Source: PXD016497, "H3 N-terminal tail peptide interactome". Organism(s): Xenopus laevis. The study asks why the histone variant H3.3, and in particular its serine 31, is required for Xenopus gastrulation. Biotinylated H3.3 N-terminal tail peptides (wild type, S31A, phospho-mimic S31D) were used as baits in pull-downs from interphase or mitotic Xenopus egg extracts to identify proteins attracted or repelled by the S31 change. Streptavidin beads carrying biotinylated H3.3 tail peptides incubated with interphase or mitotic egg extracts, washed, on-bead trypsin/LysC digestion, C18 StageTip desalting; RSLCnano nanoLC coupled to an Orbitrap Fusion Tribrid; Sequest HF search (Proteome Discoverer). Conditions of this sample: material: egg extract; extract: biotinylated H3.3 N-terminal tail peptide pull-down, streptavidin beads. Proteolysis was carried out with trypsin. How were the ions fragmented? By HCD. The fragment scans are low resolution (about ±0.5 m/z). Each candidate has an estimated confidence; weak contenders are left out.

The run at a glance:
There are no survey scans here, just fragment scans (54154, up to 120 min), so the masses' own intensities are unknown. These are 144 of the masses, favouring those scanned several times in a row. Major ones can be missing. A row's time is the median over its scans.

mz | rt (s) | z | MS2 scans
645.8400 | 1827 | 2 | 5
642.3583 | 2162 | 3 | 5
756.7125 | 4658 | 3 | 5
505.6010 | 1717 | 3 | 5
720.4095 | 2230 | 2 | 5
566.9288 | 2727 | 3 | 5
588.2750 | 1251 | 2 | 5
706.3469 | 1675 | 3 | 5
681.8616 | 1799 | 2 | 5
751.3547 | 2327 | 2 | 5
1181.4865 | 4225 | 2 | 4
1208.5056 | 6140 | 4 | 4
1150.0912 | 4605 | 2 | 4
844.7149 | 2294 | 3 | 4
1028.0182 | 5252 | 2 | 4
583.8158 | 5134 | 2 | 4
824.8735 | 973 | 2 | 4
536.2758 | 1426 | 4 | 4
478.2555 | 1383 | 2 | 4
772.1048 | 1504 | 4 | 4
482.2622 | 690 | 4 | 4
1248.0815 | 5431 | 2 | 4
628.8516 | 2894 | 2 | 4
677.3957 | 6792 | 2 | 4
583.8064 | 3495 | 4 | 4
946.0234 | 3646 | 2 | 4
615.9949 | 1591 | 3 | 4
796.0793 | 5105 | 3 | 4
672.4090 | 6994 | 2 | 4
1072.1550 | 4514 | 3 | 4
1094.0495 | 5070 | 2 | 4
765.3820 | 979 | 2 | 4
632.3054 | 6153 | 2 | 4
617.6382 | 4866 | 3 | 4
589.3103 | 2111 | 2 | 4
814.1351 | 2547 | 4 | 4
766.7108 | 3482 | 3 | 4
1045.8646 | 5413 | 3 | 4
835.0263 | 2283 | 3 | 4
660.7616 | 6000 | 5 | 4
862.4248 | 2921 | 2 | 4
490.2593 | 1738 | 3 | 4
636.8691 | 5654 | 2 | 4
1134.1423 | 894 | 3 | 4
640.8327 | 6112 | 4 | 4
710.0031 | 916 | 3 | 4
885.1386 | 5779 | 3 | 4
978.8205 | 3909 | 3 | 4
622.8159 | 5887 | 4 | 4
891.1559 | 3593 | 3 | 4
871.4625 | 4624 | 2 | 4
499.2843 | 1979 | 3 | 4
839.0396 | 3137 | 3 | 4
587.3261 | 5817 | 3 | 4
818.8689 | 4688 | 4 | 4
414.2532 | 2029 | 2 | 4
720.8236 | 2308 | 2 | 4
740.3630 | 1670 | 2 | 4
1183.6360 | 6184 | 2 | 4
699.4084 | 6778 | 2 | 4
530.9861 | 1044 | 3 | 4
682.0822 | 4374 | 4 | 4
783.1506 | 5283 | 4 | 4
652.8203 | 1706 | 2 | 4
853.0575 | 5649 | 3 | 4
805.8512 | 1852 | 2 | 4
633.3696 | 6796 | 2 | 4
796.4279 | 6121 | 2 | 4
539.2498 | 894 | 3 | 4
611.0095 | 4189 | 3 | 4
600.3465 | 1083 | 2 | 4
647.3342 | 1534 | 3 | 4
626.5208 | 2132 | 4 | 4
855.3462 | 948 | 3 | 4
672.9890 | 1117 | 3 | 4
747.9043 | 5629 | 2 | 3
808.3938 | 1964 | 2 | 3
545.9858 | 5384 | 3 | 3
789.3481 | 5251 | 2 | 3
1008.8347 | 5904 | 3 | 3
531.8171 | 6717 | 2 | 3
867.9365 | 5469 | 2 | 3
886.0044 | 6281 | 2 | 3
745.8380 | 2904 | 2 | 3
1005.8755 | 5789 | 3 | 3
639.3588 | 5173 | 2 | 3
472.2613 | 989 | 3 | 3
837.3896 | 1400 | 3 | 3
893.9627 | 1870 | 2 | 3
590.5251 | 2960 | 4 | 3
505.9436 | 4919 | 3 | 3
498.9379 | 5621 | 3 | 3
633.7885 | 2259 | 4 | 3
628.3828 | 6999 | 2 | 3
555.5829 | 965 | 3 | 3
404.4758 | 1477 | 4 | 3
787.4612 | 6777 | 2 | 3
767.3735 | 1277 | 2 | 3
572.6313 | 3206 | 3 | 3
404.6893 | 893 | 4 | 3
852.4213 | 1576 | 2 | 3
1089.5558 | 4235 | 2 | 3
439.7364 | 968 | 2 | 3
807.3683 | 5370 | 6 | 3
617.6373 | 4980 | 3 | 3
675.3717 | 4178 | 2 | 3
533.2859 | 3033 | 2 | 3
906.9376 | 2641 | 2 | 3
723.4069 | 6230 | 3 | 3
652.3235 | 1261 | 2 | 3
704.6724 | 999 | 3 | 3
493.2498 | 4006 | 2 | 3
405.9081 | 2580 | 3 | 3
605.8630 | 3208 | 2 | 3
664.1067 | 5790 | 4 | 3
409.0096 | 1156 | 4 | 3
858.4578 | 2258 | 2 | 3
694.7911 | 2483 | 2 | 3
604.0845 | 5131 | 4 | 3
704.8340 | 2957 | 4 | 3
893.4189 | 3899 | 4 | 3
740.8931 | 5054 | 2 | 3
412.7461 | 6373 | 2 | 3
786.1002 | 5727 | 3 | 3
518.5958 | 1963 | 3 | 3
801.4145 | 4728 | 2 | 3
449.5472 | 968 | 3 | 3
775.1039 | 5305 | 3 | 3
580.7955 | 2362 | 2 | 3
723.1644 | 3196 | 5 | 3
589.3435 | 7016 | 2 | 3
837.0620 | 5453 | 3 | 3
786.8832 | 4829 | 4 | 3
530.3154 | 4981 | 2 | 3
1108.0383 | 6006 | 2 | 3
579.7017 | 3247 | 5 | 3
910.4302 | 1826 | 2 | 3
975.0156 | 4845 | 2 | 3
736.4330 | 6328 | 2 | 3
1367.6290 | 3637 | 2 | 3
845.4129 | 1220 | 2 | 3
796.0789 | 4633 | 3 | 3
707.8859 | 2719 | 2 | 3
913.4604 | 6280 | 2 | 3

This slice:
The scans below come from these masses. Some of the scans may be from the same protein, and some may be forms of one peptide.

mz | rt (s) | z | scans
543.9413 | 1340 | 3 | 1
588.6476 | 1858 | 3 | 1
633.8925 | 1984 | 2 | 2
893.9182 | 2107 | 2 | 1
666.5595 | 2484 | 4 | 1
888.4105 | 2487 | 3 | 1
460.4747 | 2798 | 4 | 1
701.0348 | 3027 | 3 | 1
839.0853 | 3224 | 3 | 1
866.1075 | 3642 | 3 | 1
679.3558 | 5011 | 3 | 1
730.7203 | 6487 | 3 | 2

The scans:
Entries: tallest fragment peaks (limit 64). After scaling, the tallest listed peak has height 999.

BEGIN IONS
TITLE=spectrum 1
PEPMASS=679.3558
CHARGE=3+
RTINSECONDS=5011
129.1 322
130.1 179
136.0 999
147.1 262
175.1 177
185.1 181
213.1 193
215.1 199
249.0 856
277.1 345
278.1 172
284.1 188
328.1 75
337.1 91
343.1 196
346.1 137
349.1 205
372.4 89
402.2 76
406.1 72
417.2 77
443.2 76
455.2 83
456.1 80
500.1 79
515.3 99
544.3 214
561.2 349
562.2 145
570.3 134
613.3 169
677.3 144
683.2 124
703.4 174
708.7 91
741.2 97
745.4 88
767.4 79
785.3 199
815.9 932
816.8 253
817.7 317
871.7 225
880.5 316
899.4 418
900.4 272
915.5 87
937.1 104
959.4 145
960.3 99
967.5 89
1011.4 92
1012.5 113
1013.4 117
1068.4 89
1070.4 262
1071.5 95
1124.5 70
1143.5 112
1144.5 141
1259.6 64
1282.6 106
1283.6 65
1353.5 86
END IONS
Likeliest peptide: YLEPQYIDRIALPDAMK
Assignment confidence: 0.99
From: MGC82249 protein (dctn3.S, Q6NTT9)
Fragment matches:
ion	m/z
y1-H2O	129.1
Imm-Y	136.0
y1	147.1
y3²⁺	175.1
a2	249.0
b2	277.1
y3	349.1
b3	406.1
y14³⁺ or y5-NH3	544.3
y5	561.2
y5 isotope	562.2
y12²⁺	703.4
y7	745.4
y13²⁺	767.4
y14²⁺	815.9
y15²⁺	880.5

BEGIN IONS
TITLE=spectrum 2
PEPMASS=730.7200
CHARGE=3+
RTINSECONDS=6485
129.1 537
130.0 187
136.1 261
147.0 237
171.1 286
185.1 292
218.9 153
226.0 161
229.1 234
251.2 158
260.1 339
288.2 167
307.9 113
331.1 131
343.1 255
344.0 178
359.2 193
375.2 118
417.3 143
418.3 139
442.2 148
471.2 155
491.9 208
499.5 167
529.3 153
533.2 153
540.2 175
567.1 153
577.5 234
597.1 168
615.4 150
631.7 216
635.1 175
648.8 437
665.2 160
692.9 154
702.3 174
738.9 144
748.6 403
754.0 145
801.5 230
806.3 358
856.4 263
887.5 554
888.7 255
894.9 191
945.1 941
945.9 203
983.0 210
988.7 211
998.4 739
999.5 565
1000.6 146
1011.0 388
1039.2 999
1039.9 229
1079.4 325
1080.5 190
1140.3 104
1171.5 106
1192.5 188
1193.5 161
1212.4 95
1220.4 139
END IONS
Likeliest peptide: LGMDYDERVLPSIVNEVLK
Assignment confidence: 0.99
From: Prohibitin (phb2.S, Q6DEB3)
Fragment matches:
ion	m/z
Imm-Y	136.1
y1	147.0
y2	260.1
y3	359.2
y4-NH3	471.2
y13³⁺ or y9²⁺	499.5
b9²⁺	540.2
y13²⁺	748.6
y14²⁺ or b7-H2O	806.3
y15²⁺	887.5
y16²⁺	945.1
y9	998.4
y9 isotope	999.5
y17²⁺	1011.0
y18²⁺	1039.2
b9	1079.4
b9 isotope	1080.5
b10	1192.5
b10 isotope	1193.5

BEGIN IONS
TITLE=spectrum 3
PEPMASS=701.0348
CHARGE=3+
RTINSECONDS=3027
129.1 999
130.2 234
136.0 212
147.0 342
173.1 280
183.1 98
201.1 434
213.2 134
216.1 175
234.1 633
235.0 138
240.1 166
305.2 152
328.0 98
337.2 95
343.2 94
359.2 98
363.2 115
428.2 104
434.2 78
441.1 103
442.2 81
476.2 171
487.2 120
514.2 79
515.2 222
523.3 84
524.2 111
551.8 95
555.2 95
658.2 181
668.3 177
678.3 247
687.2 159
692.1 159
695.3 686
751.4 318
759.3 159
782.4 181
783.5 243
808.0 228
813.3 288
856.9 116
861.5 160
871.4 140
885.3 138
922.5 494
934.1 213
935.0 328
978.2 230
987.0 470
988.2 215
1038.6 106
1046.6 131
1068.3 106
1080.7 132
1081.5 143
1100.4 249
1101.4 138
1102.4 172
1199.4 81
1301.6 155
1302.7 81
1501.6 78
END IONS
Likeliest peptide: KENDLSLAQNQLRDLESK
Assignment confidence: 0.99
From: Lamin-B3 (lmnb3.L, P10999)
Fragment matches:
ion	m/z
y1-H2O	129.1
y1	147.0
y2-H2O	216.1
y2	234.1
b2-H2O	240.1
y3	363.2
y4	476.2
b4	487.2
y9²⁺	551.8
b12²⁺	678.3
b6	687.2
prec-H2O³⁺	695.3
y13²⁺	751.4
b7-H2O	782.4
y14²⁺	808.0
b14²⁺	813.3
b8	871.4
y16²⁺	922.5
b16²⁺	935.0
b17²⁺ or y17-H2O²⁺	978.2
y17²⁺	987.0
y9	1102.4
y11	1301.6
y11 isotope	1302.7
y13	1501.6

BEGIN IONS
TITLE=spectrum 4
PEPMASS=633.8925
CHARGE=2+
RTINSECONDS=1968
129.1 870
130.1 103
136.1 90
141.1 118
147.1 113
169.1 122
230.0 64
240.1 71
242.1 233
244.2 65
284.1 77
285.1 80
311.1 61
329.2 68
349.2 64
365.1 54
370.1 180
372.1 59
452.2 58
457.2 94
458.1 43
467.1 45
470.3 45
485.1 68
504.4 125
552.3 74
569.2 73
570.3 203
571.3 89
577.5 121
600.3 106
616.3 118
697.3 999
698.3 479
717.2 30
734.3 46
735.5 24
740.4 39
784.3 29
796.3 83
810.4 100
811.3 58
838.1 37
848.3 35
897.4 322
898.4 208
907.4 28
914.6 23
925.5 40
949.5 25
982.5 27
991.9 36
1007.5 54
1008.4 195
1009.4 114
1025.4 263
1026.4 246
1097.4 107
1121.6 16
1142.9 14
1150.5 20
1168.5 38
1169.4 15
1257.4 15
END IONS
Likeliest peptide: LKQSLPPGLSVK
Assignment confidence: 0.99
From: Large ribosomal subunit protein eL38 (rpl38.L, Q66KV2)
Fragment matches:
ion	m/z
y1-H2O	129.1
y1	147.1
b2	242.1
y7²⁺	349.2
b3	370.1
b4	457.2
y10-H2O²⁺	504.4
b5-H2O	552.3
b5	570.3
b5 isotope	571.3
y11²⁺	577.5
y6	600.3
y7	697.3
y7 isotope	698.3
y8	810.4
y8 isotope	811.3
y9	897.4
y9 isotope	898.4
y10-H2O	1007.5
y10-NH3	1008.4
y10-NH3 isotope	1009.4
y10	1025.4

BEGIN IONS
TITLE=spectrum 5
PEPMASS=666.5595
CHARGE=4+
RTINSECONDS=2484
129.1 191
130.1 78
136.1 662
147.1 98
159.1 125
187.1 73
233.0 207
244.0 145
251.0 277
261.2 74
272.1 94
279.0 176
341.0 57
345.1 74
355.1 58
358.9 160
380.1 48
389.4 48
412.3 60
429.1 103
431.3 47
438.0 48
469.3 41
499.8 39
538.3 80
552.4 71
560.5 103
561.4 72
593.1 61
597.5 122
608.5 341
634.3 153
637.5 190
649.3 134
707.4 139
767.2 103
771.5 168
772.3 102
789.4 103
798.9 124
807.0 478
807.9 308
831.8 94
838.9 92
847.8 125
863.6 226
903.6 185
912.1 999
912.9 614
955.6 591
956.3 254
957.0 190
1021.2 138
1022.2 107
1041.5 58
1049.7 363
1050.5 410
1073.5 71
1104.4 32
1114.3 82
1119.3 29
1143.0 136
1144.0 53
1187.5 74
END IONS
Likeliest peptide: YDTGEGMSPLAQMEEERREHVAK
Assignment confidence: 0.99
From: Septin-7 (septin7, Q6GLZ5)
Fragment matches:
ion	m/z
y1-H2O	129.1
Imm-Y	136.1
y1	147.1
y3²⁺	159.1
a2	251.0
b2-H2O	261.2
b2	279.0
b3	380.1
a5 or y13³⁺	538.3
y15³⁺	608.5
y16³⁺	637.5
y11²⁺	707.4
y12²⁺	771.5
y13²⁺	807.0
y14²⁺	863.6
y15²⁺	912.1
y16²⁺	955.6
y17²⁺	1021.2
y18²⁺	1049.7
b11-H2O	1104.4
y19²⁺	1114.3
y20²⁺	1143.0

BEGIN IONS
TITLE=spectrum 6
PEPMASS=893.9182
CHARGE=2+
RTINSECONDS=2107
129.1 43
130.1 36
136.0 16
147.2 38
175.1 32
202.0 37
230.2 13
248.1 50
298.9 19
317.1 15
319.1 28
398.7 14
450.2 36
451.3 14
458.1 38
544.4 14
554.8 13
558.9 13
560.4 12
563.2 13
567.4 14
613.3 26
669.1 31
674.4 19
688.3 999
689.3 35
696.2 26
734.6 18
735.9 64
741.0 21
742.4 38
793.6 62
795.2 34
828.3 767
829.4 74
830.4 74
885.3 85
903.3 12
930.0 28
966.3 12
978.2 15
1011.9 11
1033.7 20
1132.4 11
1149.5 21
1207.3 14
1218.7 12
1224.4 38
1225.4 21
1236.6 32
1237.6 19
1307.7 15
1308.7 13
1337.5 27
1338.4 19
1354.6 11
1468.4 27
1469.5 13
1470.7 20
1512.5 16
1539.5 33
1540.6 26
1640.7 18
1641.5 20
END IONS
Likeliest peptide: NSDYASATREEIMATK
Assignment confidence: 0.99
From: Lamin-B3 (lmnb3.L, P10999)
Fragment matches:
ion	m/z
y1-H2O	129.1
Imm-Y	136.0
y1	147.2
b2	202.0
y2	248.1
y3	319.1
y4	450.2
y4 isotope	451.3
y5	563.2
y13²⁺	735.9
y14²⁺	793.6
y15-H2O²⁺	828.3
b9	966.3
y10	1149.5
b11	1224.4
b11 isotope	1225.4
y11	1236.6
y11 isotope	1237.6
b12	1337.5
b12 isotope	1338.4
b13	1468.4
b13 isotope	1469.5
y13	1470.7
b14	1539.5
b14 isotope	1540.6

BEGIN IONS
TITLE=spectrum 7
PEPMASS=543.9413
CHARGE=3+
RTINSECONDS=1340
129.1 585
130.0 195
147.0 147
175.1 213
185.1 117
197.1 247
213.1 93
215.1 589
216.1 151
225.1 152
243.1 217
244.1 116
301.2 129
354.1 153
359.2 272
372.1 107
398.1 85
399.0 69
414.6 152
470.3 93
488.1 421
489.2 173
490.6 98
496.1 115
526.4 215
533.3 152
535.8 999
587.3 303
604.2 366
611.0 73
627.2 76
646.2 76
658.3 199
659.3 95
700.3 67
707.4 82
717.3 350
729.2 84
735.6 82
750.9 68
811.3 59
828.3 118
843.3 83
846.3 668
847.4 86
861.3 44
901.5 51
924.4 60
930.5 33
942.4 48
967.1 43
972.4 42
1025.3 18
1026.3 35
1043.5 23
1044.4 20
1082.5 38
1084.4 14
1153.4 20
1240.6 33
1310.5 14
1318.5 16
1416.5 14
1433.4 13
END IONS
Likeliest peptide: SKPDAETNEAVEIAR
Assignment confidence: 0.99
From: MGC83177 protein (prkar2b.S, Q6NTM8)
Fragment matches:
ion	m/z
y1	175.1
b4²⁺	215.1
y3	359.2
y4-H2O	470.3
y4	488.1
y4 isotope	489.2
y5	587.3
b12-H2O²⁺	627.2
y6	658.3
b7	729.2
b8	843.3
y8	901.5
b9	972.4
b10	1043.5

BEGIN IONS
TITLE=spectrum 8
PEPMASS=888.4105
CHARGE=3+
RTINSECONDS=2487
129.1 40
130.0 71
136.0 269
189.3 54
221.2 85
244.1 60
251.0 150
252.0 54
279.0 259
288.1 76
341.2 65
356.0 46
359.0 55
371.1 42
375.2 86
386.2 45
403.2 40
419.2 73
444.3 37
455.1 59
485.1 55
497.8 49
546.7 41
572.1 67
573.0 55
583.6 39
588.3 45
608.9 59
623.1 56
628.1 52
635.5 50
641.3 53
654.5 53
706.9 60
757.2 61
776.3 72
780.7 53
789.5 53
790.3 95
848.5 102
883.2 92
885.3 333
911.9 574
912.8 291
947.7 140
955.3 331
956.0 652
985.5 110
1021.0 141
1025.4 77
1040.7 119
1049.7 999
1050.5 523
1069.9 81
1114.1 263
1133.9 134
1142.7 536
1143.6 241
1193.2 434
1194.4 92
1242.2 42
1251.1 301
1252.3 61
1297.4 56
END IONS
Same neutral mass as scan 5, at another charge and at about the same time. Recurring here: scan 5's b2, y15²⁺, y16²⁺, y17²⁺, y18²⁺, y19²⁺ and y20²⁺.
Likeliest peptide: YDTGEGMSPLAQMEEERREHVAK
Assignment confidence: 0.90
From: Septin-7 (septin7, Q6GLZ5)
Fragment matches:
ion	m/z
y1-H2O	129.1
Imm-Y	136.0
a2	251.0
b2	279.0
b4-H2O	419.2
b6	623.1
b16²⁺	885.3
y15²⁺	911.9
y16²⁺	955.3
y17²⁺	1021.0
y18-H2O²⁺ or b18²⁺	1040.7
y18²⁺	1049.7
y19²⁺	1114.1
y20-H2O²⁺ or y20-NH3²⁺	1133.9
y20²⁺	1142.7
y21²⁺	1193.2

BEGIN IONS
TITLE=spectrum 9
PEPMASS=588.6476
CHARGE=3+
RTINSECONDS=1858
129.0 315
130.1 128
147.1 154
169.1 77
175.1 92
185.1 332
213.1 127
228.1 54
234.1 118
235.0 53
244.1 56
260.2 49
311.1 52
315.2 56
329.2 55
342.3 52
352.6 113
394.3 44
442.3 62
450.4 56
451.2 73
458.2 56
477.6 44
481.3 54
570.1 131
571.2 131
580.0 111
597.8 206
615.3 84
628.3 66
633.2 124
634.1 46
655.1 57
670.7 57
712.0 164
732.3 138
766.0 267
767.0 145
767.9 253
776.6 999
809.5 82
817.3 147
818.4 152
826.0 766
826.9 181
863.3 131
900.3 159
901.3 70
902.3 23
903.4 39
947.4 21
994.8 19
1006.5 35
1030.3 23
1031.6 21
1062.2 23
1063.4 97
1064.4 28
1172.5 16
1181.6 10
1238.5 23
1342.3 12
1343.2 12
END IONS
Likeliest peptide: IVEIDSGRRVEFESK
Assignment confidence: 0.99
From: Lamin-B3 (lmnb3.L, P10999)
Fragment matches:
ion	m/z
y1-H2O	129.0
y1	147.1
a2	185.1
b2	213.1
y2	234.1
b3	342.3
b5	570.1
y10²⁺	597.8
y12²⁺	712.0
b13²⁺	766.0
y13-NH3²⁺ or y13-H2O²⁺	767.9
y13²⁺	776.6
b14²⁺	809.5
y14-NH3²⁺ or y14-H2O²⁺	817.3
y14²⁺	826.0

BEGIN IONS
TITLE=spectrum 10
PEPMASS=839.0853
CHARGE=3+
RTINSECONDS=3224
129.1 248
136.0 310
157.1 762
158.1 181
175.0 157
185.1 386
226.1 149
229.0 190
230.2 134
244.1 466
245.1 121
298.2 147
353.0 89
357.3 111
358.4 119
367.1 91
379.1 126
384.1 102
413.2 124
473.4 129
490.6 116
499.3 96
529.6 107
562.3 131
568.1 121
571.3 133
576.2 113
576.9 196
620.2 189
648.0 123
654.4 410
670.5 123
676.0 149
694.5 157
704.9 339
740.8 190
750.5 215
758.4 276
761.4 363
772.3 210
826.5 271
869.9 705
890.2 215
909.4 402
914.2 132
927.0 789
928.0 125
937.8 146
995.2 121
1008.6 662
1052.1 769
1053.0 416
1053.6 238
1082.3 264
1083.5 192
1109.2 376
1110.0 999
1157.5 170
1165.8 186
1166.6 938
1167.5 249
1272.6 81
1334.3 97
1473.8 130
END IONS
Likeliest peptide: AILDSYDSELTPTEHSPQLSRR
Assignment confidence: 0.99
From: Mitotic spindle assembly checkpoint protein MAD1 (mad1l1.L, A0A8J1LRU7)
Fragment matches:
ion	m/z
Imm-Y	136.0
a2 or y1-H2O	157.1
y1	175.0
b2	185.1
b3	298.2
b4	413.2
y11²⁺	654.4
y12²⁺	704.9
y13²⁺	761.4
y15²⁺	869.9
y16²⁺	927.0
y17²⁺	1008.6
y18²⁺	1052.1
y19²⁺	1110.0

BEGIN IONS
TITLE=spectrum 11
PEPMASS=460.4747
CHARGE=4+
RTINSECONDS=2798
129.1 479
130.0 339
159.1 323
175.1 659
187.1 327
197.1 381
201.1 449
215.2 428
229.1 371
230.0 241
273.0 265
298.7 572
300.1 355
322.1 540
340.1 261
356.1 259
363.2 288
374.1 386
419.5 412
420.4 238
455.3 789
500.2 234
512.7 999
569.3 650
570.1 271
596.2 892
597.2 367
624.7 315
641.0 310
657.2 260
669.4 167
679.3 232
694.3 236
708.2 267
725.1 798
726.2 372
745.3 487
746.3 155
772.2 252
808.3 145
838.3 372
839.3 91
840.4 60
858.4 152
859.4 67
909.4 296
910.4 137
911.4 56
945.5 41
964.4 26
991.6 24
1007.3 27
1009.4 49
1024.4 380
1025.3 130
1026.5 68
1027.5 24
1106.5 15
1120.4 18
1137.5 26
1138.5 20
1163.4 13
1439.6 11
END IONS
Likeliest peptide: SGQTQAELDALEHHFR
Assignment confidence: 0.99
From: Hyaluronan/mRNA-binding protein domain-containing protein (XELAEV_18022965mg, A0A974D466)
Fragment matches:
ion	m/z
y1	175.1
b3	273.0
y4²⁺	298.7
y2	322.1
b4-H2O	356.1
y5²⁺	363.2
b4	374.1
y7²⁺	455.3
y8²⁺	512.7
y9²⁺	569.3
y4	596.2
y4 isotope	597.2
y11²⁺	669.4
y5-NH3	708.2
y5	725.1
y5 isotope	726.2
y6	838.3
y6 isotope	839.3
y7	909.4
y7 isotope	910.4
y8-NH3	1007.3
y8	1024.4
y8 isotope	1025.3
y9	1137.5
y9 isotope	1138.5

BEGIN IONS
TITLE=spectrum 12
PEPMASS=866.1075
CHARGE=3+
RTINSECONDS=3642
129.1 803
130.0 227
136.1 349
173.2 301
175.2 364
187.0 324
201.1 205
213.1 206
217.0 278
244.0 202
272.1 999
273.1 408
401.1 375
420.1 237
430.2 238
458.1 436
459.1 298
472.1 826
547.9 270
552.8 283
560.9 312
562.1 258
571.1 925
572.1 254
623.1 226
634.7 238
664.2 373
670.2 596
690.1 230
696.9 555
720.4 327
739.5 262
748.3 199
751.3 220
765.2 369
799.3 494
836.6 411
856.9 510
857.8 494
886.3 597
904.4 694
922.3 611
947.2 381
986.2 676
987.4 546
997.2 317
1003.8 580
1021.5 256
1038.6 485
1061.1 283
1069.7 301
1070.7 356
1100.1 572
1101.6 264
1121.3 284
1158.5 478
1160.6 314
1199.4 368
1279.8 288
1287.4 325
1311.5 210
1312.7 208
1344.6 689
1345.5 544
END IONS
Likeliest peptide: SLKEPPLADSTLGEGNTSEVVAEPR
Assignment confidence: 0.99
From: Splicing factor, arginine/serine-rich 19 isoform X1 (scaf1.L, A0A1L8FND4)
Fragment matches:
ion	m/z
y1	175.2
b2 or y3²⁺	201.1
y2	272.1
y3	401.1
a4	430.2
b4	458.1
y4	472.1
y5	571.1
y5 isotope	572.1
y6	670.2
b15-H2O²⁺	739.5
b15²⁺ or b7-NH3	748.3
y7	799.3
y8	886.3
y9	987.4
y20²⁺	1021.5
b10	1038.6
y21-H2O²⁺	1061.1
y10	1101.6
y11	1158.5
y12	1287.4
y13	1344.6
y13 isotope	1345.5

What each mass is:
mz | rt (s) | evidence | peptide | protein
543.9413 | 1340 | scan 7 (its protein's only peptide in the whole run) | SKPDAETNEAVEIAR | prkar2b.S (rests on one peptide)
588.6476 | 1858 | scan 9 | IVEIDSGRRVEFESK | lmnb3.L
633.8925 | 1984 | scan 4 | LKQSLPPGLSVK | rpl38.L
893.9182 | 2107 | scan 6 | NSDYASATREEIMATK | lmnb3.L
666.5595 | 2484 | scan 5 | YDTGEGMSPLAQMEEERREHVAK | septin7
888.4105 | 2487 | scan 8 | YDTGEGMSPLAQMEEERREHVAK | septin7
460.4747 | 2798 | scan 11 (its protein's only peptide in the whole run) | SGQTQAELDALEHHFR | Hyaluronan/mRNA-binding protein domain-containing protein (A0A974D466) (rests on one peptide)
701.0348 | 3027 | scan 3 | KENDLSLAQNQLRDLESK | lmnb3.L
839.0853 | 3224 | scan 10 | AILDSYDSELTPTEHSPQLSRR | mad1l1.L
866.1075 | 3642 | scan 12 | SLKEPPLADSTLGEGNTSEVVAEPR | scaf1.L
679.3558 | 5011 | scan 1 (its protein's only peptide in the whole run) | YLEPQYIDRIALPDAMK | dctn3.S (rests on one peptide)
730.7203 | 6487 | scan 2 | LGMDYDERVLPSIVNEVLK | phb2.S

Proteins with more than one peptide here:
- Scans 3, 6 and 9: 3 peptides of Lamin-B3 (lmnb3.L, P10999). These scans cover residues 122-139, 225-239 and 280-295 of its 583 residues.